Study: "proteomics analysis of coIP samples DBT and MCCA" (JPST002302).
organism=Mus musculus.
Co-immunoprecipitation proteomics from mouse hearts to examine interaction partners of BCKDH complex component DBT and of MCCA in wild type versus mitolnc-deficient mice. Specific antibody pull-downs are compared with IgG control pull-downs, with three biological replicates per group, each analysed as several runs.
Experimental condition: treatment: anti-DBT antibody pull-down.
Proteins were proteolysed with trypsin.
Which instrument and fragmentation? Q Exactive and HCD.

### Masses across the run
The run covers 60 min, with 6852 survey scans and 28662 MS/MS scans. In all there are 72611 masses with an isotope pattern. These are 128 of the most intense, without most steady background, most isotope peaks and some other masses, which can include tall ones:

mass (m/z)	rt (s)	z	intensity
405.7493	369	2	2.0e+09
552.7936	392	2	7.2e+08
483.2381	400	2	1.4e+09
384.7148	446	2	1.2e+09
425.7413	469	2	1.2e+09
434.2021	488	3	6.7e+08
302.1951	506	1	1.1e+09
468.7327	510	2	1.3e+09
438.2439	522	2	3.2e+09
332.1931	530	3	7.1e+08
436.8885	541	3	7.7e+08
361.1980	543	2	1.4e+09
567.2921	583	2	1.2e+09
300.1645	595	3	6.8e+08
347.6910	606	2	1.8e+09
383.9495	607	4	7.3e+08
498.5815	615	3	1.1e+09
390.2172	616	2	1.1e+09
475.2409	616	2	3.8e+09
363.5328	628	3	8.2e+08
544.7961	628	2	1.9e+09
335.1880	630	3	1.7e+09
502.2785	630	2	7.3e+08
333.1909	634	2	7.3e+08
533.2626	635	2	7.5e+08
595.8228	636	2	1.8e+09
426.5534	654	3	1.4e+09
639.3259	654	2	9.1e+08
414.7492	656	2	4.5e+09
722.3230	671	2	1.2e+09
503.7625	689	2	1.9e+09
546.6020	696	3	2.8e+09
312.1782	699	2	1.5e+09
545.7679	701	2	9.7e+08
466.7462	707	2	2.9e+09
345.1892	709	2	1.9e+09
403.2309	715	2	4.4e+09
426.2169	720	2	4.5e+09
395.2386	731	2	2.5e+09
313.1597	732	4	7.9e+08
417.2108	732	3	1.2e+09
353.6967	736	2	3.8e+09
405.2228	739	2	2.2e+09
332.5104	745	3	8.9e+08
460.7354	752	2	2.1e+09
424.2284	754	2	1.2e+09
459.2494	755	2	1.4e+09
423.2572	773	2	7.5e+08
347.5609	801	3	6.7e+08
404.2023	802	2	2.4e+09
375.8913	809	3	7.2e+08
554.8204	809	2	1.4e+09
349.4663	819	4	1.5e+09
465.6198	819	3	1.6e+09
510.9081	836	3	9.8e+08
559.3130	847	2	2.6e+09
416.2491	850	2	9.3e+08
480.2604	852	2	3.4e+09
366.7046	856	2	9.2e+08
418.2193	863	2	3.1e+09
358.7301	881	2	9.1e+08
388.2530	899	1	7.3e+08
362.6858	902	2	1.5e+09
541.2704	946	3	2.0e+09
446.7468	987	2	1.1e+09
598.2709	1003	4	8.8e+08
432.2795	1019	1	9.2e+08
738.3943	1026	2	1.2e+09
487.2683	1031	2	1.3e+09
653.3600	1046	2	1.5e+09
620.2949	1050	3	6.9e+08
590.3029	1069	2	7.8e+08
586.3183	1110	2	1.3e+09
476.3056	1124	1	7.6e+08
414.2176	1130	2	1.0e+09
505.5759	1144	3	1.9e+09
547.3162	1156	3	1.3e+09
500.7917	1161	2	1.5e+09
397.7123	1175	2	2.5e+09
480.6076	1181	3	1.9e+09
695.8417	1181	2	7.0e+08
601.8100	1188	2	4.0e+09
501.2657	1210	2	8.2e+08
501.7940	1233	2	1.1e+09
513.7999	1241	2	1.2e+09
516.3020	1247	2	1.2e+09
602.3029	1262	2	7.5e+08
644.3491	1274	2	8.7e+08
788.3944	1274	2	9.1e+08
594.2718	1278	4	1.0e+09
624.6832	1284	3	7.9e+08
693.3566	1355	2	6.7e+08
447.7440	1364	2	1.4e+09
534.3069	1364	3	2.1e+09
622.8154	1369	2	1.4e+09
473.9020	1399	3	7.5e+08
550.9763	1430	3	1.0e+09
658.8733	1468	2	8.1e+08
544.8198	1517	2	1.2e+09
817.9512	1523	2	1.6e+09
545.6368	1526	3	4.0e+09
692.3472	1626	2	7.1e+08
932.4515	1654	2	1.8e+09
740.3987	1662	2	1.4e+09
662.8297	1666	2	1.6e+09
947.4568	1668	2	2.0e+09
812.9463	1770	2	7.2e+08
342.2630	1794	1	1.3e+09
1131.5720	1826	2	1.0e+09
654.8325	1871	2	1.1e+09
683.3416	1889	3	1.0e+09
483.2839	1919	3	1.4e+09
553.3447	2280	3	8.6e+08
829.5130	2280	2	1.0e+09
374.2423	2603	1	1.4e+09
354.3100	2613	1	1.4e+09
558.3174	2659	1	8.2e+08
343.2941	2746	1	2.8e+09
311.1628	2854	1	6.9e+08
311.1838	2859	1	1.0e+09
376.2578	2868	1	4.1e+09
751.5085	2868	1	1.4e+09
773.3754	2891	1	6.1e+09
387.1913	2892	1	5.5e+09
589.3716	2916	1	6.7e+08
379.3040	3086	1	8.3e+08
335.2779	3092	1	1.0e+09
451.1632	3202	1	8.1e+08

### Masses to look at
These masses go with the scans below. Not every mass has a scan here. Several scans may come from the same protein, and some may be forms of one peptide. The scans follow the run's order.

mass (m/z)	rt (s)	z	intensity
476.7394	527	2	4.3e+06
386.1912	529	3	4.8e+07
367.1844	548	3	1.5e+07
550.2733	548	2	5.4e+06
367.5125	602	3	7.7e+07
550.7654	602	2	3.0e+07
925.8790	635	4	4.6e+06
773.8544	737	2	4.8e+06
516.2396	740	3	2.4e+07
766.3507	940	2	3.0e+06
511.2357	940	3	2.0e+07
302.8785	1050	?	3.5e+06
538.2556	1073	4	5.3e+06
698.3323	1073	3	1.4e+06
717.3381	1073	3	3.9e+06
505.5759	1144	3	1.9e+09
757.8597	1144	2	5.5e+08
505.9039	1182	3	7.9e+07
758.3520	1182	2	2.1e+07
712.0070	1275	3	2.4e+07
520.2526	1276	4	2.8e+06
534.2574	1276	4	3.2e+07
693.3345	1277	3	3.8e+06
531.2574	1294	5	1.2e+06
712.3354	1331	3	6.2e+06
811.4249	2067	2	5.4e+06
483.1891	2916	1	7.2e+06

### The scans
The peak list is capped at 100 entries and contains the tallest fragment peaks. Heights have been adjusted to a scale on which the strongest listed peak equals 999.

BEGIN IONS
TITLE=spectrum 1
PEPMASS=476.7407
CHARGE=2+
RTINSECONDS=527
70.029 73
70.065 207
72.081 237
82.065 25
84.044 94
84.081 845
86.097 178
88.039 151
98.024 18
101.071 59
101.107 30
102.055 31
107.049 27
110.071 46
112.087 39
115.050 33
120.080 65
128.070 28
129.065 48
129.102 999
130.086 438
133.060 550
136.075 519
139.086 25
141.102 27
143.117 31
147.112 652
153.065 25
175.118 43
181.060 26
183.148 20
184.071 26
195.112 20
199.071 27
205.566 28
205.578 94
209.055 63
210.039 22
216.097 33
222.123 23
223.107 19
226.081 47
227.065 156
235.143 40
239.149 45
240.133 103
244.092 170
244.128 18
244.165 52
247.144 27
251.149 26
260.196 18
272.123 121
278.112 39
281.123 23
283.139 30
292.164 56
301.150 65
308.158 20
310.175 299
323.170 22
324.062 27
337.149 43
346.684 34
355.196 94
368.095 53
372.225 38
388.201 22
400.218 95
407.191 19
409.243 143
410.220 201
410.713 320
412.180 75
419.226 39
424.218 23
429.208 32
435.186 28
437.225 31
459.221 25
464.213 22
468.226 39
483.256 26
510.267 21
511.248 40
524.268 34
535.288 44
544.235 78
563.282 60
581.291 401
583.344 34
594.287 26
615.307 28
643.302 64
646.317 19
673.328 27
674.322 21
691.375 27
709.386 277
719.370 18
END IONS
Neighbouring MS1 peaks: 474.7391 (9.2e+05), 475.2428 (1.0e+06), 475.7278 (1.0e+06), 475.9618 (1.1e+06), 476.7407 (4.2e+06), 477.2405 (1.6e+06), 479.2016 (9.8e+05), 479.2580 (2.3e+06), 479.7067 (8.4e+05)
Peak annotations: 147.11: y_1 +K, 310.18: y_2 +Y, 409.24: y_3 +V, 524.27: y_4 +D, 581.29: y_5 +G, 709.39: y_6 +K, 355.20: y_6 2+, 419.23: y_7 2+ +Q, 244.09: b_2 +DQ, 429.21: b_4 +KG, 544.24: b_5 +D, 643.30: b_6 +V, 129.10: y_1-H2O, 130.09: y_1-NH3, 292.16: y_2-H2O, 563.28: y_5-H2O, 691.38: y_6-H2O, 346.68: y_6-NH3 2+, 410.22: y_7-H2O 2+, 410.71: y_7-NH3 2+, 226.08: b_2-H2O, 227.07: b_2-NH3, 412.18: b_4-NH3, 88.04: a_1, 216.10: a_2, 615.31: a_6, 468.23: prec-NH3 2+, 272.12: GDV internal, 301.15: KGD internal, 400.22: KGDV internal, 435.19: GDVY internal, 72.08: Imm-V, 84.04: Imm-Q-NH3, 84.08: Imm-K-NH3, 101.07: Imm-Q, 101.11: Imm-K, 136.08: Imm-Y
Peptide matches:
- DQKGDVYK | 99%

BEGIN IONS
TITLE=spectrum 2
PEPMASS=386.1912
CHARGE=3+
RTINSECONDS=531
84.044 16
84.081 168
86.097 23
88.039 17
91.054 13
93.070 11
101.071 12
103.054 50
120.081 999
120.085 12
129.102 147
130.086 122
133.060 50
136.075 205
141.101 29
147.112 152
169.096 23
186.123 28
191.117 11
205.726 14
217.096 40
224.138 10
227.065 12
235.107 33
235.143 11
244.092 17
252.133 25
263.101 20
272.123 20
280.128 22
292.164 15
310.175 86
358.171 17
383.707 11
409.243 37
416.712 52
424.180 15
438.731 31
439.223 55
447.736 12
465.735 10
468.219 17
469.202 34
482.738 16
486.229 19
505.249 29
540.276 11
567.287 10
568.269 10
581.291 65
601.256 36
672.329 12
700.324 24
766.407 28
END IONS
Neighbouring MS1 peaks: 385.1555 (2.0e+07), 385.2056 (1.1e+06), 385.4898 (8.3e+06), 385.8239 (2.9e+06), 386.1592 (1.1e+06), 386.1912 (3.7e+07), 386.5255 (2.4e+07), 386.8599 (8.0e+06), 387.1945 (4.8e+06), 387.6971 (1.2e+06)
Compared with scan 1, this peptide measures about 204.08 Da heavier. The two peak together, so the shorter may have broken off the longer in the ion source. Recurring here: scan 1's y_1, y_2, y_3 and y_5.
Peak annotations: 147.11: y_1 +K, 310.18: y_2 +Y, 409.24: y_3 +V, 581.29: y_5 +GD, 766.41: y_6 +K[Carbamidomethyl], 383.71: y_6 2+, 447.74: y_7 2+ +Q, 505.25: y_8 2+ +D, 263.10: b_2 +FD, 129.10: y_1-H2O, 130.09: y_1-NH3, 292.16: y_2-H2O, 438.73: y_7-H2O 2+, 439.22: y_7-NH3 2+, 280.13: b_4-NH3 2+, 235.11: a_2, 244.09: DQ internal, 272.12: GDV internal, 358.17: K[Carbamidomethyl]GD internal, 486.23: DQK[Carbamidomethyl]G internal, 84.04: Imm-Q-NH3, 84.08: Imm-K-NH3, 88.04: Imm-D, 101.07: Imm-Q, 120.08: Imm-F, 136.08: Imm-Y
Peptide matches:
- FDQK[Carbamidomethyl]GDVYK | 75%
- anything else | 25%

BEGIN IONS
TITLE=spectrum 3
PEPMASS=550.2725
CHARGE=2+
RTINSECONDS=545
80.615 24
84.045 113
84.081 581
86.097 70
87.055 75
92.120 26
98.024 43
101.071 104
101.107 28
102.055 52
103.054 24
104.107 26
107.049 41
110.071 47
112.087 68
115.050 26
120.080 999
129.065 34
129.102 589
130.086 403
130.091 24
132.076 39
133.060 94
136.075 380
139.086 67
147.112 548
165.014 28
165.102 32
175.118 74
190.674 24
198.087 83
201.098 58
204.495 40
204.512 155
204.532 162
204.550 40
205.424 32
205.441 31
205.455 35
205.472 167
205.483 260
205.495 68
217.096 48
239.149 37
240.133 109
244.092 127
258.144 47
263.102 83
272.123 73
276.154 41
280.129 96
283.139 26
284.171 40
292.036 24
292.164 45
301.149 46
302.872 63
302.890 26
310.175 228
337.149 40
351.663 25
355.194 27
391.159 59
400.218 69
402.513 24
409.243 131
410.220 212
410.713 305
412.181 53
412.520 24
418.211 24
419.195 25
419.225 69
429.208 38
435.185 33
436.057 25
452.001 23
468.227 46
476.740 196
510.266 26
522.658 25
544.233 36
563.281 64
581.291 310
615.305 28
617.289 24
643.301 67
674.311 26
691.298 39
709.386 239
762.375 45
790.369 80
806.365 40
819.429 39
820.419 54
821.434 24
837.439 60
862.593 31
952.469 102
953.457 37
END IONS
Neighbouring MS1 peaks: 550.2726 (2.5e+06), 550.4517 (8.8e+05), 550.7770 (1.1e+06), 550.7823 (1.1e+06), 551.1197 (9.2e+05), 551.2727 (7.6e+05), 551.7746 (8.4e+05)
Relative to scan 1, the neutral mass is about 147.06 Da heavier. Recurring here: scan 1's y_1, y_2, y_3, y_5, y_6, y_6 2+ and y_7 2+. Moved by the same mass: scan 1's b_2 to 391.16 (b_3 here), b_5 to 691.30 (b_6 here), b_6 to 790.37 (b_7 here).
Peak annotations: 147.11: y_1 +K, 310.18: y_2 +Y, 409.24: y_3 +V, 581.29: y_5 +GD, 709.39: y_6 +K, 355.19: y_6 2+, 837.44: y_7 +Q, 419.23: y_7 2+, 952.47: y_8 +D, 476.74: y_8 2+, 263.10: b_2 +FD, 391.16: b_3 +Q, 691.30: b_6 +KGD, 790.37: b_7 +V, 129.10: y_1-H2O, 130.09: y_1-NH3, 292.16: y_2-H2O, 563.28: y_5-H2O, 819.43: y_7-H2O, 820.42: y_7-NH3, 410.22: y_7-H2O 2+, 410.71: y_7-NH3 2+, 468.23: y_8-NH3 2+, 280.13: b_5-NH3 2+, 337.15: b_6-H2O 2+, 762.38: a_7, 244.09: DQ internal, 272.12: GDV internal, 301.15: KGD internal, 400.22: KGDV internal, 429.21: DQKG internal, 435.19: GDVY internal, 84.05: Imm-Q-NH3, 84.08: Imm-K-NH3, 101.07: Imm-Q, 101.11: Imm-K, 120.08: Imm-F, 136.08: Imm-Y
Peptide matches:
- FDQKGDVYK | 99%

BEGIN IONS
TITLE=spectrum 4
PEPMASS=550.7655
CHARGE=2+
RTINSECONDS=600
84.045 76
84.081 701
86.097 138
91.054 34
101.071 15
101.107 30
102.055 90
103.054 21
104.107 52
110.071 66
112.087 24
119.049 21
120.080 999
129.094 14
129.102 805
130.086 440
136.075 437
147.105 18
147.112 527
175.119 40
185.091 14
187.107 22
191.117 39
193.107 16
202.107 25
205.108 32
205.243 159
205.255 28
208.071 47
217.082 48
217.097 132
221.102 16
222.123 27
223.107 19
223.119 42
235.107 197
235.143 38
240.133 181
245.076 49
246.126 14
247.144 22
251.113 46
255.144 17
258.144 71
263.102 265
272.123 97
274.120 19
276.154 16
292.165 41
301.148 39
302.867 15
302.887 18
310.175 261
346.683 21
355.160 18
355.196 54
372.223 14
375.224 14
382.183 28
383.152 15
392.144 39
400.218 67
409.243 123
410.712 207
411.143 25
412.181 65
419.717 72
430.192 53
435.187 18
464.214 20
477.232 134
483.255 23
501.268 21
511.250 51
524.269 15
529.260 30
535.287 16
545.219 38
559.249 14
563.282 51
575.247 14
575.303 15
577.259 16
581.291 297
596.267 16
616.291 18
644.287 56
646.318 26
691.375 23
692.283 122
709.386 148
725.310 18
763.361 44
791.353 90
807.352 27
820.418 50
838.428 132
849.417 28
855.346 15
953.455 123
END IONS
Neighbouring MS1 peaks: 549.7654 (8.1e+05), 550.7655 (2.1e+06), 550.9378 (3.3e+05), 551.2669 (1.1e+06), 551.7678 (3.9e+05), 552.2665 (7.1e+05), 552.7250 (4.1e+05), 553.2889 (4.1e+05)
Against scan 3, the neutral mass is about 0.99 Da heavier. The peaks in common include scan 3's b_2, y_1, y_2, y_3, y_5, y_6 and y_6 2+. Shifted by that mass, divided by the ion's charge: that scan's b_3 to 392.14, b_6 to 692.28, b_7 to 791.35, y_7 to 838.43, y_7 2+ to 419.72.
Peak annotations: 147.11: y_1 +K, 310.18: y_2 +Y, 409.24: y_3 +V, 524.27: y_4 +D, 581.29: y_5 +G, 709.39: y_6 +K, 355.20: y_6 2+, 838.43: y_7 +Q[Deamidated], 419.72: y_7 2+, 953.46: y_8 +D, 477.23: y_8 2+, 263.10: b_2 +FD, 392.14: b_3 +Q[Deamidated], 577.26: b_5 +KG, 692.28: b_6 +D, 791.35: b_7 +V, 129.10: y_1-H2O, 130.09: y_1-NH3, 292.17: y_2-H2O, 563.28: y_5-H2O, 691.38: y_6-H2O, 346.68: y_6-NH3 2+, 820.42: y_7-H2O, 410.71: y_7-H2O 2+, 559.25: b_5-H2O, 235.11: a_2, 763.36: a_7, 217.08: DQ[Deamidated]-CO internal, 245.08: DQ[Deamidated] internal, 258.14: Q[Deamidated]K internal, 272.12: GDV internal, 301.15: KGD internal, 400.22: KGDV internal, 430.19: DQ[Deamidated]KG internal, 435.19: GDVY internal, 84.08: Imm-K-NH3, 101.11: Imm-K, 120.08: Imm-F, 136.08: Imm-Y
Peptide matches:
- FDQ[Deamidated]KGDVYK | 99%

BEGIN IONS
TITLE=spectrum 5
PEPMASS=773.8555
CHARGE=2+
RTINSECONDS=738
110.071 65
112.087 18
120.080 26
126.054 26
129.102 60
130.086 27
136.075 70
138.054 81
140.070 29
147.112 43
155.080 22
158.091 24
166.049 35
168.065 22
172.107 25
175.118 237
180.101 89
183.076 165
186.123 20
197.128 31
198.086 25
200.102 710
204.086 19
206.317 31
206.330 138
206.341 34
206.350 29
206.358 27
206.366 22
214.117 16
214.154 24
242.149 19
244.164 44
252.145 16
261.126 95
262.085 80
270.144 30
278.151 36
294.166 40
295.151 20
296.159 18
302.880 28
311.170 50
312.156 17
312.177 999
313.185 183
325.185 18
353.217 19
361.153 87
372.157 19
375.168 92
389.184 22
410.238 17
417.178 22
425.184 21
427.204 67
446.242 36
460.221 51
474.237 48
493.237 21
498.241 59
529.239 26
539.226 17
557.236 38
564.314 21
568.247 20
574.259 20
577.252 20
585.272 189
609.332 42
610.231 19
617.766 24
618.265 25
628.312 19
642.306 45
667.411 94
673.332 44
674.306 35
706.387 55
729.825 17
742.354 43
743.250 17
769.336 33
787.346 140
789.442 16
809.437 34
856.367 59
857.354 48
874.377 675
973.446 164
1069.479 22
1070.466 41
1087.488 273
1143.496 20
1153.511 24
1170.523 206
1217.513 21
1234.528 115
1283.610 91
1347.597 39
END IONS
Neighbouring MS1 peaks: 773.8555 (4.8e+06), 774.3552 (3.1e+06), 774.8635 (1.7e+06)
Peak annotations: 175.12: y_1 +R, 312.18: y_2 +H, 427.20: y_3 +D, 498.24: y_4 +A, 585.27: y_5 +S, 787.35: y_6 +W[Oxidation], 874.38: y_7 +S, 973.45: y_8 +V, 1087.49: y_9 +N, 1234.53: y_10 +M[Oxidation], 617.77: y_10 2+, 1347.60: y_11 +I, 674.31: y_11 2+, 200.10: b_2 +AQ, 313.19: b_3 +I, 460.22: b_4 +M[Oxidation], 574.26: b_5 +N, 673.33: b_6 +V, 158.09: y_1-NH3, 294.17: y_2-H2O, 295.15: y_2-NH3, 568.25: y_5-NH3, 769.34: y_6-H2O, 856.37: y_7-H2O, 857.35: y_7-NH3, 1069.48: y_9-H2O, 1070.47: y_9-NH3, 1170.52: y_10-CH4SO, 1283.61: y_11-CH4SO, 642.31: y_11-CH4SO 2+, 729.83: y_12-NH3 2+, 183.08: b_2-NH3, 296.16: b_3-NH3, 557.24: b_5-NH3, 609.33: b_6-CH4SO, 742.35: b_7-H2O, 1217.51: b_11-H2O, 172.11: a_2, 186.12: NV-CO internal, 214.12: NV internal, 214.15: QI-CO internal, 242.15: QI internal, 261.13: IM[Oxidation] internal, 262.09: M[Oxidation]N internal, 361.15: M[Oxidation]NV internal, 375.17: IM[Oxidation]N internal, 389.18: QIM[Oxidation] internal, 474.24: IM[Oxidation]NV internal, 110.07: Imm-H, 112.09: Imm-R-NH3, 618.27: y_10 2+ 13C
Peptide matches:
- AQIM[Oxidation]NVSW[Oxidation]SADHR | 90%

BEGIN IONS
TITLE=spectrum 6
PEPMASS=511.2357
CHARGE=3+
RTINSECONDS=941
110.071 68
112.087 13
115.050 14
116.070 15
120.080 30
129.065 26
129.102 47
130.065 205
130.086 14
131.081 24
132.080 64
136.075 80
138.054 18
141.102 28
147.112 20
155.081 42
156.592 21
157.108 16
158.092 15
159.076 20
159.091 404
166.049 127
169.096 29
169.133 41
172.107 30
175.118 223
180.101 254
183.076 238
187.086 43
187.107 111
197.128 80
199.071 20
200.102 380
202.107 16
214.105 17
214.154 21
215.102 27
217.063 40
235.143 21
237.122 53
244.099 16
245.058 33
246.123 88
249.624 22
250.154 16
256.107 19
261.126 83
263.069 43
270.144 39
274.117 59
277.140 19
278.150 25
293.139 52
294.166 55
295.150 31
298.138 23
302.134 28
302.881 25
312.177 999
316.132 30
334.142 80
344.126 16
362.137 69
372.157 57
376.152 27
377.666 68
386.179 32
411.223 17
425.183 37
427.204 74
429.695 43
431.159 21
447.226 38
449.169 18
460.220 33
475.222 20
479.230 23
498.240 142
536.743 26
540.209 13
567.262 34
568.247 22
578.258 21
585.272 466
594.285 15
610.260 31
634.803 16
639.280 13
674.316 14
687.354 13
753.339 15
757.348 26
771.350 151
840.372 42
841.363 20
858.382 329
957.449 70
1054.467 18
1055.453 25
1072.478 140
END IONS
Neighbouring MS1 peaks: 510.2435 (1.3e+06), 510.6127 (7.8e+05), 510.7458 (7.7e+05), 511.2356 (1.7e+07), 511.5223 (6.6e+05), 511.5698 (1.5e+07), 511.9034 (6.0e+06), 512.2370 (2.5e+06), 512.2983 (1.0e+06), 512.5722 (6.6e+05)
Relative to scan 5, this peptide measures about 15.01 Da lighter. The peaks in common include scan 5's b_2, b_4, y_1, y_2, y_3, y_4 and y_5. Shifted by that mass, divided by the ion's charge: scan 5's y_9 to 1072.48, y_10 2+ to 610.26.
Peak annotations: 175.12: y_1 +R, 312.18: y_2 +H, 156.59: y_2 2+, 427.20: y_3 +D, 214.11: y_3 2+, 498.24: y_4 +A, 249.62: y_4 2+, 585.27: y_5 +S, 293.14: y_5 2+, 771.35: y_6 +W, 386.18: y_6 2+, 858.38: y_7 +S, 429.70: y_7 2+, 957.45: y_8 +V, 479.23: y_8 2+, 1072.48: y_9 +N[Deamidated], 536.74: y_9 2+, 610.26: y_10 2+ +M[Oxidation], 200.10: b_2 +AQ, 460.22: b_4 +IM[Oxidation], 674.32: b_6 +N[Deamidated]V, 157.11: y_1-H2O, 158.09: y_1-NH3, 294.17: y_2-H2O, 295.15: y_2-NH3, 567.26: y_5-H2O, 568.25: y_5-NH3, 753.34: y_6-H2O, 377.67: y_6-NH3 2+, 840.37: y_7-H2O, 841.36: y_7-NH3, 1054.47: y_9-H2O, 1055.45: y_9-NH3, 578.26: y_10-CH4SO 2+, 183.08: b_2-NH3, 172.11: a_2, 131.08: SA-CO internal, 159.08: SA internal, 169.10: VS-H2O internal, 187.11: VS internal, 215.10: N[Deamidated]V internal, 246.12: SW-CO internal, 256.11: SW-H2O internal, 261.13: IM[Oxidation] internal, 263.07: M[Oxidation]N[Deamidated] internal, 274.12: SW internal, 302.13: N[Deamidated]VS internal, 362.14: M[Oxidation]N[Deamidated]V internal, 376.15: IM[Oxidation]N[Deamidated] internal, 449.17: M[Oxidation]N[Deamidated]VS internal, 475.22: IM[Oxidation]N[Deamidated]V internal, 110.07: Imm-H, 112.09: Imm-R-NH3, 159.09: Imm-W
Peptide matches:
- AQIM[Oxidation]N[Deamidated]VSWSADHR | 99%

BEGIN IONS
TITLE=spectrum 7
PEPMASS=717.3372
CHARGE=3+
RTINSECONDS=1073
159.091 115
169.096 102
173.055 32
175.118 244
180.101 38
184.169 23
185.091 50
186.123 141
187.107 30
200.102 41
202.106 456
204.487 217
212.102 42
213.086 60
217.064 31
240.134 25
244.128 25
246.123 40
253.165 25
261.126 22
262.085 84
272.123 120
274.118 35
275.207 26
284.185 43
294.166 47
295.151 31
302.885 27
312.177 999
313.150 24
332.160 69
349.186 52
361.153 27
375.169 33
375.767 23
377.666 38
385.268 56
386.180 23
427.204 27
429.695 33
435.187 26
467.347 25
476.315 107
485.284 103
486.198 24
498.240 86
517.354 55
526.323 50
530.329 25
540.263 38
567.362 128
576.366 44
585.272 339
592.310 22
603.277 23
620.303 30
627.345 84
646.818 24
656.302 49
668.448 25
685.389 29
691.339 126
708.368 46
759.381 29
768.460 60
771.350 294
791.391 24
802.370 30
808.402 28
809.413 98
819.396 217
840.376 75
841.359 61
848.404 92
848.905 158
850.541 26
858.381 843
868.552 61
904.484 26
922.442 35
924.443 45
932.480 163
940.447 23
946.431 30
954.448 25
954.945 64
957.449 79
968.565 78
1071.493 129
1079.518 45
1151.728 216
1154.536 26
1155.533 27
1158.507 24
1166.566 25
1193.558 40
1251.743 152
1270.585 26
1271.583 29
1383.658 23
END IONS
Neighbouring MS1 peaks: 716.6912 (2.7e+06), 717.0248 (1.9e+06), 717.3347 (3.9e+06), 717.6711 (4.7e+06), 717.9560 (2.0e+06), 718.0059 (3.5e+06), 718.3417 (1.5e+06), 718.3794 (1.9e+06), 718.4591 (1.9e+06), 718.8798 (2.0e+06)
Against scan 5, the neutral mass is about 603.29 Da heavier. Shared peaks include that scan's y_1, y_2, y_3, y_4 and y_5.
Peak annotations: 175.12: y_1 +R, 312.18: y_2 +H, 427.20: y_3 +D, 498.24: y_4 +A, 585.27: y_5 +S, 771.35: y_6 +W, 386.18: y_6 2+, 858.38: y_7 +S, 429.70: y_7 2+, 957.45: y_8 +V, 1071.49: y_9 +N, 173.06: b_2 +GD, 272.12: b_3 +V, 435.19: b_4 +Y, 620.30: b_5 +K[Carbamidomethyl], 691.34: b_6 +A, 819.40: b_7 +Q, 932.48: b_8 +I, 1079.52: b_9 +M[Oxidation], 540.26: b_9 2+, 1193.56: b_10 +N, 646.82: b_11 2+ +V, 294.17: y_2-H2O, 295.15: y_2-NH3, 377.67: y_6-NH3 2+, 840.38: y_7-H2O, 841.36: y_7-NH3, 1154.54: y_10-CH4SO, 603.28: b_5-NH3, 802.37: b_7-NH3, 244.13: a_3, 592.31: a_5, 904.48: a_8, 169.10: VS-H2O internal, 187.11: VS internal, 200.10: AQ internal, 246.12: SW-CO internal, 261.13: IM[Oxidation] internal, 262.09: M[Oxidation]N internal, 274.12: SW internal, 349.19: YK[Carbamidomethyl] internal, 361.15: M[Oxidation]NV internal, 375.17: IM[Oxidation]N internal, 159.09: Imm-W, 1155.53: y_10-CH4SO 13C
Peptide matches:
- GDVYK[Carbamidomethyl]AQIM[Oxidation]NVSWSADHR | 90%

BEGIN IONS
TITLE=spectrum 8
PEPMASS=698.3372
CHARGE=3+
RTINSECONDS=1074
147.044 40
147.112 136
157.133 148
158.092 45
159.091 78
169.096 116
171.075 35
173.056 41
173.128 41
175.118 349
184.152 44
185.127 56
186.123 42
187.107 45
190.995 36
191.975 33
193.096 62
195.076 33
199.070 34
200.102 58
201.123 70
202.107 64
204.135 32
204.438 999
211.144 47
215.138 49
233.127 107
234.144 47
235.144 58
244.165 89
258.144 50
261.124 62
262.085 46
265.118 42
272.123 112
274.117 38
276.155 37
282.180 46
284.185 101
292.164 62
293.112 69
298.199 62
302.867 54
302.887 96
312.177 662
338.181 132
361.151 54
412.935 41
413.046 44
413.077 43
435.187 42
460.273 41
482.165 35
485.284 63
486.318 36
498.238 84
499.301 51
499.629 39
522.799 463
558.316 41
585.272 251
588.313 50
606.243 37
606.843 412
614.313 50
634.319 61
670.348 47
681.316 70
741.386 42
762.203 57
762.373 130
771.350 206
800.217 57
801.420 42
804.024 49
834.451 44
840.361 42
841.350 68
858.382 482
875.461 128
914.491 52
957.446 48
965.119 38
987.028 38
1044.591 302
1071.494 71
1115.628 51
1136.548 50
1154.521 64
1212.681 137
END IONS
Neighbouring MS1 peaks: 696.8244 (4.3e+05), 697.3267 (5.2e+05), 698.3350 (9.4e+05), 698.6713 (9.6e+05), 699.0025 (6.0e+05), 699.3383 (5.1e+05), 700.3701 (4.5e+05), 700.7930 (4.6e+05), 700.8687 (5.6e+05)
Relative to scan 7, the neutral mass is about 57.00 Da lighter. The peaks in common include scan 7's y_1, y_2, y_4, y_5, y_6, y_7, y_8 and y_9. Moved by the same mass: scan 7's b_8 to 875.46, b_10 to 1136.55.
Peak annotations: 175.12: y_1 +R, 312.18: y_2 +H, 498.24: y_4 +AD, 585.27: y_5 +S, 771.35: y_6 +W, 858.38: y_7 +S, 957.45: y_8 +V, 1071.49: y_9 +N, 173.06: b_2 +GD, 272.12: b_3 +V, 435.19: b_4 +Y, 634.32: b_6 +KA, 762.37: b_7 +Q, 875.46: b_8 +I, 1136.55: b_10 +M[Oxidation]N, 158.09: y_1-NH3, 840.36: y_7-H2O, 841.35: y_7-NH3, 361.15: M[Oxidation]NV internal, 159.09: Imm-W
Peptide matches:
- GDVYKAQIM[Oxidation]NVSWSADHR | 90%

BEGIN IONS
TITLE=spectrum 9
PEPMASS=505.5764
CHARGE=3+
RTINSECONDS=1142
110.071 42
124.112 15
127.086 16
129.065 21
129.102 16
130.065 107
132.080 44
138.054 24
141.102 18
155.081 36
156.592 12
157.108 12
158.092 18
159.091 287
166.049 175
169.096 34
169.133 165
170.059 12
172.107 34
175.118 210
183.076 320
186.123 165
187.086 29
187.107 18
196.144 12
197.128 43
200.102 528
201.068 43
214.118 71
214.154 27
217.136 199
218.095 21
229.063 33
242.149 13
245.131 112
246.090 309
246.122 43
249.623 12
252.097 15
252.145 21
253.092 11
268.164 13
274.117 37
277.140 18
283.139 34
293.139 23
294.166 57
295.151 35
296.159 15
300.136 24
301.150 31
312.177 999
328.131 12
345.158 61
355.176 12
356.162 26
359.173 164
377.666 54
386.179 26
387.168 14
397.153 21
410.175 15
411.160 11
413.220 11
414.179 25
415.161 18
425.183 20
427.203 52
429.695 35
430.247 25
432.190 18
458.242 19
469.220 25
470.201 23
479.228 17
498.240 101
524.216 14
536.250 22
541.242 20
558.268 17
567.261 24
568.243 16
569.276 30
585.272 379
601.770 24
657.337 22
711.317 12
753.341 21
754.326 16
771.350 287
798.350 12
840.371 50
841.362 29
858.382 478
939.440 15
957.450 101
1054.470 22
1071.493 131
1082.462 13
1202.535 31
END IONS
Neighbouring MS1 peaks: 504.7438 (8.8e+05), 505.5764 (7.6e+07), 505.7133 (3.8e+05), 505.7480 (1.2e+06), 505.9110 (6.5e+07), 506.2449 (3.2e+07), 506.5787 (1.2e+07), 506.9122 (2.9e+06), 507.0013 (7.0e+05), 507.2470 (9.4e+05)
Relative to scan 5, this peptide measures about 31.99 Da lighter. The peaks in common include scan 5's b_2, y_1, y_2, y_3, y_4 and y_5. Shifted by that mass, divided by the ion's charge: that scan's y_10 to 1202.54, y_10 2+ to 601.77.
Peak annotations: 175.12: y_1 +R, 312.18: y_2 +H, 156.59: y_2 2+, 427.20: y_3 +D, 498.24: y_4 +A, 249.62: y_4 2+, 585.27: y_5 +S, 293.14: y_5 2+, 771.35: y_6 +W, 386.18: y_6 2+, 858.38: y_7 +S, 429.70: y_7 2+, 957.45: y_8 +V, 479.23: y_8 2+, 1071.49: y_9 +N, 536.25: y_9 2+, 1202.54: y_10 +M, 601.77: y_10 2+, 200.10: b_2 +AQ, 558.27: b_5 +IMN, 657.34: b_6 +V, 157.11: y_1-H2O, 158.09: y_1-NH3, 294.17: y_2-H2O, 295.15: y_2-NH3, 410.18: y_3-NH3, 567.26: y_5-H2O, 568.24: y_5-NH3, 753.34: y_6-H2O, 754.33: y_6-NH3, 377.67: y_6-NH3 2+, 840.37: y_7-H2O, 841.36: y_7-NH3, 939.44: y_8-H2O, 1054.47: y_9-NH3, 183.08: b_2-NH3, 296.16: b_3-NH3, 541.24: b_5-NH3, 172.11: a_2, 169.10: VS-H2O internal, 186.12: NV-CO internal, 187.11: VS internal, 214.12: NV internal, 214.15: QI-CO internal, 217.14: IM-CO internal, 218.10: MN-CO internal, 242.15: QI internal, 245.13: IM internal, 246.09: MN internal, 246.12: SW-CO internal, 253.09: DH internal, 274.12: SW internal, 283.14: NVS-H2O internal, 301.15: NVS internal, 345.16: MNV internal, 359.17: IMN internal, 411.16: SADH internal, 432.19: MNVS internal, 458.24: IMNV internal, 110.07: Imm-H, 159.09: Imm-W
Peptide matches:
- AQIMNVSWSADHR | 99%

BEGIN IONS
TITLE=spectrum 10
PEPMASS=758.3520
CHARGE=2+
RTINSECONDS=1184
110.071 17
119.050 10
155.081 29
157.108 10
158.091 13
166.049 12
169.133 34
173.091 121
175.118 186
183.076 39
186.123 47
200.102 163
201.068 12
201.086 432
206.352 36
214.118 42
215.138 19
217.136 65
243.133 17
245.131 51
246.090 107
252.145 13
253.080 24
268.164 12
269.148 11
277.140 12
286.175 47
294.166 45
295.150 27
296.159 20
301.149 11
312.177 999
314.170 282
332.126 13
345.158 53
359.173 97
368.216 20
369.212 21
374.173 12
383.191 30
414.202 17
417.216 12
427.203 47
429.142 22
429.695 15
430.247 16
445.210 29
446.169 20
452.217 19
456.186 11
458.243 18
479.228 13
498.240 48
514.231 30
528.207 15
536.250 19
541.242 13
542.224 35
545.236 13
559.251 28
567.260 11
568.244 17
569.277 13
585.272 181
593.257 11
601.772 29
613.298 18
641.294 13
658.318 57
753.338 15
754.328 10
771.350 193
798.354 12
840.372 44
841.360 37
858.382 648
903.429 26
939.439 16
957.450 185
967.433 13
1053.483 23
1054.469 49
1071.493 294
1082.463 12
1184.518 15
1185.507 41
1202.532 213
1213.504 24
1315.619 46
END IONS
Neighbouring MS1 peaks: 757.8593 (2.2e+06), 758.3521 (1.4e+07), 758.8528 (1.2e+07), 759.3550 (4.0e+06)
Relative to scan 9, this peptide measures about 0.98 Da heavier. Shared peaks include scan 9's y_7, y_7 2+, y_8, y_8 2+, y_9, y_9 2+, y_10 and y_10 2+. Shifted by that mass: that scan's b_2 to 201.09, b_5 to 559.25, b_6 to 658.32.
Peak annotations: 175.12: y_1 +R, 312.18: y_2 +H, 427.20: y_3 +D, 498.24: y_4 +A, 585.27: y_5 +S, 771.35: y_6 +W, 858.38: y_7 +S, 429.70: y_7 2+, 957.45: y_8 +V, 479.23: y_8 2+, 1071.49: y_9 +N, 536.25: y_9 2+, 1202.53: y_10 +M, 601.77: y_10 2+, 1315.62: y_11 +I, 201.09: b_2 +AQ[Deamidated], 314.17: b_3 +I, 445.21: b_4 +M, 559.25: b_5 +N, 658.32: b_6 +V, 157.11: y_1-H2O, 158.09: y_1-NH3, 294.17: y_2-H2O, 295.15: y_2-NH3, 567.26: y_5-H2O, 568.24: y_5-NH3, 753.34: y_6-H2O, 754.33: y_6-NH3, 840.37: y_7-H2O, 841.36: y_7-NH3, 939.44: y_8-H2O, 1053.48: y_9-H2O, 1054.47: y_9-NH3, 1184.52: y_10-H2O, 1185.51: y_10-NH3, 593.26: y_10-NH3 2+, 183.08: b_2-H2O, 296.16: b_3-H2O, 541.24: b_5-H2O, 542.22: b_5-NH3, 641.29: b_6-NH3, 173.09: a_2, 286.18: a_3, 417.22: a_4, 186.12: NV-CO internal, 214.12: NV internal, 215.14: Q[Deamidated]I-CO internal, 217.14: IM-CO internal, 243.13: Q[Deamidated]I internal, 245.13: IM internal, 246.09: MN internal, 301.15: NVS internal, 345.16: MNV internal, 359.17: IMN internal, 374.17: Q[Deamidated]IM internal, 458.24: IMNV internal, 110.07: Imm-H
Peptide matches:
- AQ[Deamidated]IMNVSWSADHR | 98%

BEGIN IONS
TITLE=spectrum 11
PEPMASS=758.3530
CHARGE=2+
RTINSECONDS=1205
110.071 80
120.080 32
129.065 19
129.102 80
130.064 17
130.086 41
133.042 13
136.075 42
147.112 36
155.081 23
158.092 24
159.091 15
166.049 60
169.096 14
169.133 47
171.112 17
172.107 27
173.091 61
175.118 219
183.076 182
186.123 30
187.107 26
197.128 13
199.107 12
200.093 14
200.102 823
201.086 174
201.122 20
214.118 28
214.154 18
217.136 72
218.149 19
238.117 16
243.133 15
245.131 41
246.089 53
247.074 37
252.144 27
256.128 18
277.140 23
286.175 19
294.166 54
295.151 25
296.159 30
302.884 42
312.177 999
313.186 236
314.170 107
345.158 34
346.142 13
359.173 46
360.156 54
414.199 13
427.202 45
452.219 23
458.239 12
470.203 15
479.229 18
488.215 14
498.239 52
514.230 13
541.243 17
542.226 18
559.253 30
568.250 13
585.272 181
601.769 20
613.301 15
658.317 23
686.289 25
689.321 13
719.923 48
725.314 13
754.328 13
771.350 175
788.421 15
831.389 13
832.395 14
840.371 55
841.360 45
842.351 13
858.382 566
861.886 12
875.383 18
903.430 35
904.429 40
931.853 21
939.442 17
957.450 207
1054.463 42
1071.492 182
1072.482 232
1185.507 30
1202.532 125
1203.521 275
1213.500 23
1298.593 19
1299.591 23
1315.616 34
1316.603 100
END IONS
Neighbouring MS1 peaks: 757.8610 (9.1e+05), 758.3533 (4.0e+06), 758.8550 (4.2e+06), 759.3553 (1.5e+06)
Peak annotations: 175.12: y_1 +R, 312.18: y_2 +H, 427.20: y_3 +D, 498.24: y_4 +A, 585.27: y_5 +S, 771.35: y_6 +W, 858.38: y_7 +S, 957.45: y_8 +V, 479.23: y_8 2+, 1071.49: y_9 +N, 1202.53: y_10 +M, 601.77: y_10 2+, 1315.62: y_11 +I, 201.09: b_2 +AQ[Deamidated], 314.17: b_3 +I, 559.25: b_5 +MN, 658.32: b_6 +V, 158.09: y_1-NH3, 294.17: y_2-H2O, 295.15: y_2-NH3, 568.25: y_5-NH3, 754.33: y_6-NH3, 840.37: y_7-H2O, 841.36: y_7-NH3, 939.44: y_8-H2O, 1054.46: y_9-NH3, 1185.51: y_10-NH3, 1298.59: y_11-NH3, 183.08: b_2-H2O, 296.16: b_3-H2O, 541.24: b_5-H2O, 542.23: b_5-NH3, 1072.48: b_10-NH3, 173.09: a_2, 286.18: a_3, 169.10: VS-H2O internal, 186.12: NV-CO internal, 187.11: VS internal, 214.12: NV internal, 217.14: IM-CO internal, 243.13: Q[Deamidated]I internal, 245.13: IM internal, 246.09: MN internal, 345.16: MNV internal, 359.17: IMN internal, 458.24: IMNV internal, 488.22: Q[Deamidated]IMN internal, 110.07: Imm-H, 159.09: Imm-W, 1299.59: y_11-NH3 13C
Peptide matches:
- AQ[Deamidated]IMNVSWSADHR | 35%
- AQIMN[Deamidated]VSWSADHR | 10%
- anything else | 55%
These differ only in where the modification sits.

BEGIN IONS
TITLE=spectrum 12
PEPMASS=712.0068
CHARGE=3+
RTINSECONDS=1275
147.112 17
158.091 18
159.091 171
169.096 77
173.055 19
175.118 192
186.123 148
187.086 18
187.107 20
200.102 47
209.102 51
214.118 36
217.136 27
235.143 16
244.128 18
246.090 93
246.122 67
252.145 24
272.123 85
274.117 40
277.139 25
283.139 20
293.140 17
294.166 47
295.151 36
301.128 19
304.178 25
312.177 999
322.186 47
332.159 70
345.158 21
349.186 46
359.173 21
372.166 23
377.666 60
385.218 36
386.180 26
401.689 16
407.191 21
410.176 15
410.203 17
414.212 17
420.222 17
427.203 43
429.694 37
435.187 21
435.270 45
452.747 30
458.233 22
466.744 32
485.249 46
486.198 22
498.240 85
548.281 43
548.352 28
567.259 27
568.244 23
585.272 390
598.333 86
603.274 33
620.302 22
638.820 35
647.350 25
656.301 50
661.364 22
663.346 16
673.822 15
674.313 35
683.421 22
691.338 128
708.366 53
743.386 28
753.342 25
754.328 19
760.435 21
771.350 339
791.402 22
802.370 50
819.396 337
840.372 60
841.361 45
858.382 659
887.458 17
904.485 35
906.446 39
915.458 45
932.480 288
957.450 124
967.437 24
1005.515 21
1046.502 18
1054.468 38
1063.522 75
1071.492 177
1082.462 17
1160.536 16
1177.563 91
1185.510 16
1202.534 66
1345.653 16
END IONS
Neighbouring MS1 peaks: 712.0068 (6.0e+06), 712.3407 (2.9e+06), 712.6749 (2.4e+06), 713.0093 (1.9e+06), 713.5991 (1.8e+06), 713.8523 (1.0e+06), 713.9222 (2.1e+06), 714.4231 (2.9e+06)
Relative to scan 7, this peptide measures about 15.99 Da lighter. The peaks in common include scan 7's y_4, y_5, y_6, y_6 2+, y_7, y_7 2+, y_8 and y_9. Shifted by that mass, divided by the ion's charge: that scan's b_9 to 1063.52, b_10 to 1177.56, b_11 2+ to 638.82.
Peak annotations: 175.12: y_1 +R, 312.18: y_2 +H, 427.20: y_3 +D, 498.24: y_4 +A, 585.27: y_5 +S, 293.14: y_5 2+, 771.35: y_6 +W, 386.18: y_6 2+, 858.38: y_7 +S, 429.69: y_7 2+, 957.45: y_8 +V, 1071.49: y_9 +N, 1202.53: y_10 +M, 173.06: b_2 +GD, 272.12: b_3 +V, 435.19: b_4 +Y, 620.30: b_5 +K[Carbamidomethyl], 691.34: b_6 +A, 819.40: b_7 +Q, 410.20: b_7 2+, 932.48: b_8 +I, 466.74: b_8 2+, 1063.52: b_9 +M, 1177.56: b_10 +N, 638.82: b_11 2+ +V, 158.09: y_1-NH3, 294.17: y_2-H2O, 295.15: y_2-NH3, 410.18: y_3-NH3, 567.26: y_5-H2O, 568.24: y_5-NH3, 753.34: y_6-H2O, 754.33: y_6-NH3, 377.67: y_6-NH3 2+, 840.37: y_7-H2O, 841.36: y_7-NH3, 1054.47: y_9-NH3, 1185.51: y_10-NH3, 603.27: b_5-NH3, 674.31: b_6-NH3, 802.37: b_7-NH3, 401.69: b_7-NH3 2+, 915.46: b_8-NH3, 458.23: b_8-NH3 2+, 1046.50: b_9-NH3, 1160.54: b_10-NH3, 1345.65: b_12-H2O, 673.82: b_12-NH3 2+, 244.13: a_3, 407.19: a_4, 663.35: a_6, 791.40: a_7, 904.49: a_8, 169.10: VS-H2O internal, 186.12: NV-CO internal, 187.11: VS internal, 200.10: AQ internal, 214.12: NV internal, 246.09: MN internal, 246.12: SW-CO internal, 274.12: SW internal, 345.16: MNV internal, 349.19: YK[Carbamidomethyl] internal, 359.17: IMN internal, 385.22: K[Carbamidomethyl]AQ internal, 420.22: YK[Carbamidomethyl]A internal, 548.28: YK[Carbamidomethyl]AQ internal, 159.09: Imm-W
Peptide matches:
- GDVYK[Carbamidomethyl]AQIMNVSWSADHR | 90%

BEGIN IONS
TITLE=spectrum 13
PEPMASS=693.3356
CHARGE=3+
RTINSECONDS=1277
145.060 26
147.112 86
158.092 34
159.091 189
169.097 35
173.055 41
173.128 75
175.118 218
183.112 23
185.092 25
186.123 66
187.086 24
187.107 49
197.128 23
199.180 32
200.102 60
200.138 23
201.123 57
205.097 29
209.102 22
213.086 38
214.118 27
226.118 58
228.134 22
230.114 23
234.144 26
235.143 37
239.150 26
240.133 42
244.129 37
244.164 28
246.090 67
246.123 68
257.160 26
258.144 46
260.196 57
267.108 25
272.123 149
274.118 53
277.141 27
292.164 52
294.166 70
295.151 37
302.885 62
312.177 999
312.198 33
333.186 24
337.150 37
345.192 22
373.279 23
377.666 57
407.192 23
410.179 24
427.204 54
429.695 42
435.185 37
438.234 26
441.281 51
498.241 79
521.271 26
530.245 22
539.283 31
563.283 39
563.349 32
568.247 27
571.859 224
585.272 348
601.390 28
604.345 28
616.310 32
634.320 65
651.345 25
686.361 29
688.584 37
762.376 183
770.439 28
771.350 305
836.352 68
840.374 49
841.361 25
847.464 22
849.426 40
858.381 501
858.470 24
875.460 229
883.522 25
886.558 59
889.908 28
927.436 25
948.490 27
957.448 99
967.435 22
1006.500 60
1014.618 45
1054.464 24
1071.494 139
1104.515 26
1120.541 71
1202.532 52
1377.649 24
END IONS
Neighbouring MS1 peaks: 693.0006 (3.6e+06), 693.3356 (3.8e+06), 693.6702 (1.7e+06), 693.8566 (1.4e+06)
Peak annotations: 175.12: y_1 +R, 312.18: y_2 +H, 427.20: y_3 +D, 498.24: y_4 +A, 585.27: y_5 +S, 771.35: y_6 +W, 858.38: y_7 +S, 429.70: y_7 2+, 957.45: y_8 +V, 1071.49: y_9 +N, 1202.53: y_10 +M, 173.06: b_2 +GD, 272.12: b_3 +V, 435.19: b_4 +Y, 563.28: b_5 +K, 634.32: b_6 +A, 762.38: b_7 +Q, 875.46: b_8 +I, 438.23: b_8 2+, 1006.50: b_9 +M, 1120.54: b_10 +N, 158.09: y_1-NH3, 294.17: y_2-H2O, 295.15: y_2-NH3, 410.18: y_3-NH3, 568.25: y_5-NH3, 377.67: y_6-NH3 2+, 840.37: y_7-H2O, 841.36: y_7-NH3, 1054.46: y_9-NH3, 616.31: b_6-H2O, 145.06: a_2, 244.13: a_3, 407.19: a_4, 847.46: a_8, 169.10: VS-H2O internal, 186.12: NV-CO internal, 187.11: VS internal, 200.10: AQ internal, 200.14: KA internal, 214.12: NV internal, 246.09: MN internal, 246.12: SW-CO internal, 274.12: SW internal, 292.16: YK internal, 441.28: KAQI internal, 159.09: Imm-W
Peptide matches:
- GDVYKAQIMNVSWSADHR via the M+1 peak | 99%

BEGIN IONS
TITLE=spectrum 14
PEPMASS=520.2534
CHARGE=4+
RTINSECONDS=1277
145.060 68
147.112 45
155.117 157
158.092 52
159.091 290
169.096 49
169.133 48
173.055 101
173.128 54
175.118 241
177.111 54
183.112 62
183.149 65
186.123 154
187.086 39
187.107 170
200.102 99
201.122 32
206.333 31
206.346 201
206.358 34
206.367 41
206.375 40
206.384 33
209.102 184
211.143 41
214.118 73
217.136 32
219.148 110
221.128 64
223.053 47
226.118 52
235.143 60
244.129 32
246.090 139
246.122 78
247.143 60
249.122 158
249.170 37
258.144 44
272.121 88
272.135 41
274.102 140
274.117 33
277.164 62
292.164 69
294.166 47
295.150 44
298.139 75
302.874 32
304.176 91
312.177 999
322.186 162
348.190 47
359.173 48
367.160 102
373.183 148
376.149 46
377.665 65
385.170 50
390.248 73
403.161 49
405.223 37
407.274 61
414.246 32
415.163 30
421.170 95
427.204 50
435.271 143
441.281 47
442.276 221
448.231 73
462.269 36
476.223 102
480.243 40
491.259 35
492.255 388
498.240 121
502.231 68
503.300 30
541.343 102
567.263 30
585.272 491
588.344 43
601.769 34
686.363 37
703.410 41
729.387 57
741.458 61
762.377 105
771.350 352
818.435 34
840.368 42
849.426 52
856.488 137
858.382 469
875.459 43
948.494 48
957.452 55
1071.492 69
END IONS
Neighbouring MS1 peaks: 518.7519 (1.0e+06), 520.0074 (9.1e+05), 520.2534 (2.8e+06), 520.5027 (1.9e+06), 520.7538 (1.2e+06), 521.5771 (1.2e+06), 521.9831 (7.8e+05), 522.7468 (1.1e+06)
Peak annotations: 175.12: y_1 +R, 312.18: y_2 +H, 427.20: y_3 +D, 498.24: y_4 +A, 585.27: y_5 +S, 771.35: y_6 +W, 858.38: y_7 +S, 957.45: y_8 +V, 1071.49: y_9 +N, 601.77: y_10 2+ +M, 173.06: b_2 +GD, 272.12: b_3 +V, 762.38: b_7, 875.46: b_8 +I, 158.09: y_1-NH3, 294.17: y_2-H2O, 295.15: y_2-NH3, 567.26: y_5-H2O, 377.67: y_6-NH3 2+, 840.37: y_7-H2O, 145.06: a_2, 244.13: a_3, 169.10: VS-H2O internal, 186.12: NV-CO internal, 187.11: VS internal, 200.10: AQ internal, 214.12: NV internal, 246.09: MN internal, 246.12: SW-CO internal, 274.10: SAD internal, 274.12: SW internal, 292.16: YK internal, 359.17: IMN internal, 373.18: VSW internal, 441.28: KAQI internal, 462.27: VYKA internal, 491.26: YKAQ internal, 159.09: Imm-W
Peptide matches:
- GDVYKAQIMNVSWSADHR via the M+1 peak | 99%

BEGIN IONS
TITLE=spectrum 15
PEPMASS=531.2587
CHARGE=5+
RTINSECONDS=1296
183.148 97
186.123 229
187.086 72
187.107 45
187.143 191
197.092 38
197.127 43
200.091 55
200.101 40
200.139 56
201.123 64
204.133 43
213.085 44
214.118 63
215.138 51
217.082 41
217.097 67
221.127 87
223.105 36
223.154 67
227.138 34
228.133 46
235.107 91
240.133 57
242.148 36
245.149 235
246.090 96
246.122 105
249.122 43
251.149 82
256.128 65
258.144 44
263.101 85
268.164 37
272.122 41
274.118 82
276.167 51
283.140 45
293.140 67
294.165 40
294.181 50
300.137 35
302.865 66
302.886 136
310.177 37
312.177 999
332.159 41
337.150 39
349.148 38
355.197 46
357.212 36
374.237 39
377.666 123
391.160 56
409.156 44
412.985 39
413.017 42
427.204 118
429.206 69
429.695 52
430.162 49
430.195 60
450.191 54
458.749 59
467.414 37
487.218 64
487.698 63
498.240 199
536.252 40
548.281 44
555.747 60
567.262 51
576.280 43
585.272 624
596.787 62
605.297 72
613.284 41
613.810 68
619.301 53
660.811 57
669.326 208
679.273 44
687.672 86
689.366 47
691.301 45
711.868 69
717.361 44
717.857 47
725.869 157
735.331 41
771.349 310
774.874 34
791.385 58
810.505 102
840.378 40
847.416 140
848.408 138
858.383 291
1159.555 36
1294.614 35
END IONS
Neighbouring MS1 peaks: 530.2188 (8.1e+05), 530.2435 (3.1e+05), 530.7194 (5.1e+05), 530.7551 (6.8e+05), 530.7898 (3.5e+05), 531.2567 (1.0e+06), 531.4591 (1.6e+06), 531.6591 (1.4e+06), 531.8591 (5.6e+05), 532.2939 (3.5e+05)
Compared with scan 12, this peptide measures about 518.26 Da heavier. The peaks in common include scan 12's y_2, y_3, y_4, y_5, y_5 2+, y_6, y_7 and y_7 2+. Moved by the same mass, divided by the ion's charge: scan 12's b_2 to 691.30 (b_6 here), b_7 2+ to 669.33 (b_11 2+ here), b_8 2+ to 725.87 (b_12 2+ here).
Peak annotations: 312.18: y_2 +HR, 427.20: y_3 +D, 498.24: y_4 +A, 585.27: y_5 +S, 293.14: y_5 2+, 771.35: y_6 +W, 858.38: y_7 +S, 429.70: y_7 2+, 536.25: y_9 2+ +NV, 263.10: b_2 +FD, 391.16: b_3 +Q, 576.28: b_5 +KG, 691.30: b_6 +D, 605.30: b_10 2+, 669.33: b_11 2+ +Q, 725.87: b_12 2+ +I, 791.39: b_13 2+ +M, 848.41: b_14 2+ +N, 294.17: y_2-H2O, 567.26: y_5-H2O, 377.67: y_6-NH3 2+, 840.38: y_7-H2O, 337.15: b_6-H2O 2+, 596.79: b_10-NH3 2+, 660.81: b_11-NH3 2+, 717.36: b_12-NH3 2+, 235.11: a_2, 548.28: a_5, 186.12: KG internal, 187.11: VS internal, 200.10: AQ internal, 214.12: NV internal, 242.15: QI internal, 246.09: MN internal, 246.12: SW-CO internal, 272.12: GDV internal, 274.12: SW internal, 429.21: DQKG internal, 717.86: b_12-NH3 2+ 13C
Peptide matches:
- FDQKGDVYK[Carbamidomethyl]AQIMNVSWSADHR | 70%
- anything else | 30%

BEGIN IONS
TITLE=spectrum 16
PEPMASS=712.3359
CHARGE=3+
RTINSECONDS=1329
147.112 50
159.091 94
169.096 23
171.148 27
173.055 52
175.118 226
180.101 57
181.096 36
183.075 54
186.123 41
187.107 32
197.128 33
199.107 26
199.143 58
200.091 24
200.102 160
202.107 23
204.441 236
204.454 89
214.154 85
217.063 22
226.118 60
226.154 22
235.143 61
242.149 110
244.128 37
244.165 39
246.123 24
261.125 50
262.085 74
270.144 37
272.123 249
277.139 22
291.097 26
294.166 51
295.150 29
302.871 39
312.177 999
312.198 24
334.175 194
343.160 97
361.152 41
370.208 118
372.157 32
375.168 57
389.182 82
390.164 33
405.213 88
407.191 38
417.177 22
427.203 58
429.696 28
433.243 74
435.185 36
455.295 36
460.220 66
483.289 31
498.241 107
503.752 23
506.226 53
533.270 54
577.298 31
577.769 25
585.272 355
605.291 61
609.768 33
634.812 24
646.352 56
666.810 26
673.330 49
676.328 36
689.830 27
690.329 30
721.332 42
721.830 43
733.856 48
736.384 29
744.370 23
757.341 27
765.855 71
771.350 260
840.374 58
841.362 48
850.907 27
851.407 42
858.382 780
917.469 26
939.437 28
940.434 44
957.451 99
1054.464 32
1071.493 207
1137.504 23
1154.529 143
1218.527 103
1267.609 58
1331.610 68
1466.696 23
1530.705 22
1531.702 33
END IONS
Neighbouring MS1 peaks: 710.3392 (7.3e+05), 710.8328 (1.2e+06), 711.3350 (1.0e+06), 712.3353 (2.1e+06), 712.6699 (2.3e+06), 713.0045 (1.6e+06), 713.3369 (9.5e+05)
Relative to scan 7, the neutral mass is about 15.00 Da lighter. Shared peaks include scan 7's y_3, y_4, y_5, y_6, y_7, y_7 2+, y_8 and y_9. Moved by the same mass: that scan's b_5 to 605.29, b_6 to 676.33, b_8 to 917.47.
Peak annotations: 175.12: y_1 +R, 312.18: y_2 +H, 427.20: y_3 +D, 498.24: y_4 +A, 585.27: y_5 +S, 771.35: y_6 +W, 858.38: y_7 +S, 429.70: y_7 2+, 957.45: y_8 +V, 1071.49: y_9 +N, 1218.53: y_10 +M[Oxidation], 609.77: y_10 2+, 1331.61: y_11 +I, 1530.71: y_13 +AQ, 765.86: y_13 2+, 850.91: y_14 2+ +K[Acetyl], 173.06: b_2 +GD, 272.12: b_3 +V, 435.19: b_4 +Y, 605.29: b_5 +K[Acetyl], 676.33: b_6 +A, 917.47: b_8 +QI, 294.17: y_2-H2O, 295.15: y_2-NH3, 840.37: y_7-H2O, 841.36: y_7-NH3, 939.44: y_8-H2O, 1054.46: y_9-NH3, 1154.53: y_10-CH4SO, 577.77: y_10-CH4SO 2+, 1267.61: y_11-CH4SO, 721.33: y_12-H2O 2+, 721.83: y_12-NH3 2+, 733.86: y_13-CH4SO 2+, 757.34: y_13-NH3 2+, 417.18: b_4-H2O, 244.13: a_3, 407.19: a_4, 577.30: a_5, 169.10: VS-H2O internal, 187.11: VS internal, 200.10: AQ internal, 214.15: K[Acetyl]A-CO internal, 242.15: K[Acetyl]A internal, 261.13: IM[Oxidation] internal, 262.09: M[Oxidation]N internal, 334.18: YK[Acetyl] internal, 361.15: M[Oxidation]NV internal, 370.21: K[Acetyl]AQ internal, 375.17: IM[Oxidation]N internal, 389.18: QIM[Oxidation] internal, 405.21: YK[Acetyl]A internal, 433.24: VYK[Acetyl] internal, 460.22: AQIM[Oxidation] internal, 483.29: K[Acetyl]AQI internal, 533.27: YK[Acetyl]AQ internal, 159.09: Imm-W, 851.41: y_14 2+ 13C, 1531.70: y_13 13C
Peptide matches:
- GDVYK[Acetyl]AQIM[Oxidation]NVSWSADHR | 99%

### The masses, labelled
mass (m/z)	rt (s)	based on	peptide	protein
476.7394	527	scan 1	DQKGDVYK	Dbt
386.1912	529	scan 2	FDQK[Carbamidomethyl]GDVYK (uncertain)	Dbt, if the peptide is right
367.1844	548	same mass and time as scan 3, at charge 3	FDQKGDVYK	Dbt
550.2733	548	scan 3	FDQKGDVYK	Dbt
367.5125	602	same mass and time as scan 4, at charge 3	FDQ[Deamidated]KGDVYK	Dbt
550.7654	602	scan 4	FDQ[Deamidated]KGDVYK	Dbt
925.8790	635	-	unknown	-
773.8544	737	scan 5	AQIM[Oxidation]NVSW[Oxidation]SADHR	Dbt
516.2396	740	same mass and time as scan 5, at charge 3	AQIM[Oxidation]NVSW[Oxidation]SADHR	Dbt
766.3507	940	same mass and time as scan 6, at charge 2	AQIM[Oxidation]N[Deamidated]VSWSADHR	Dbt
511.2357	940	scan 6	AQIM[Oxidation]N[Deamidated]VSWSADHR	Dbt
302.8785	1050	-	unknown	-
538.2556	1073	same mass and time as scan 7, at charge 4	GDVYK[Carbamidomethyl]AQIM[Oxidation]NVSWSADHR	Dbt
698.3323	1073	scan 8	GDVYKAQIM[Oxidation]NVSWSADHR	Dbt
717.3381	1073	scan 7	GDVYK[Carbamidomethyl]AQIM[Oxidation]NVSWSADHR	Dbt
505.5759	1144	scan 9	AQIMNVSWSADHR	Dbt
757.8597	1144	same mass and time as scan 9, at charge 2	AQIMNVSWSADHR	Dbt
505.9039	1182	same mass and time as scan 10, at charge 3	AQ[Deamidated]IMNVSWSADHR	Dbt
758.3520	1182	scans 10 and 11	AQ[Deamidated]IMNVSWSADHR	Dbt
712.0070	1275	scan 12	GDVYK[Carbamidomethyl]AQIMNVSWSADHR	Dbt
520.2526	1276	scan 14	GDVYKAQIMNVSWSADHR via the M+1 peak	Dbt
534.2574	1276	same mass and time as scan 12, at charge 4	GDVYK[Carbamidomethyl]AQIMNVSWSADHR	Dbt
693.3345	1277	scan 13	GDVYKAQIMNVSWSADHR via the M+1 peak	Dbt
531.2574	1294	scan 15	FDQKGDVYK[Carbamidomethyl]AQIMNVSWSADHR (uncertain)	Dbt, if the peptide is right
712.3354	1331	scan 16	GDVYK[Acetyl]AQIM[Oxidation]NVSWSADHR	Dbt
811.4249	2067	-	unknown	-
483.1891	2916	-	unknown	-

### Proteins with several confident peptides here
- Scans 1, 3, 4, 5, 6, 7, 8, 9, 10, 12, 13, 14 and 16: 4 peptides of Lipoamide acyltransferase component of branched-chain alpha-keto acid dehydrogenase complex, mitochondrial (Dbt, P53395). These scans cover residues 432-453 of its 482 residues. Scans 2, 11 and 15 may belong here too.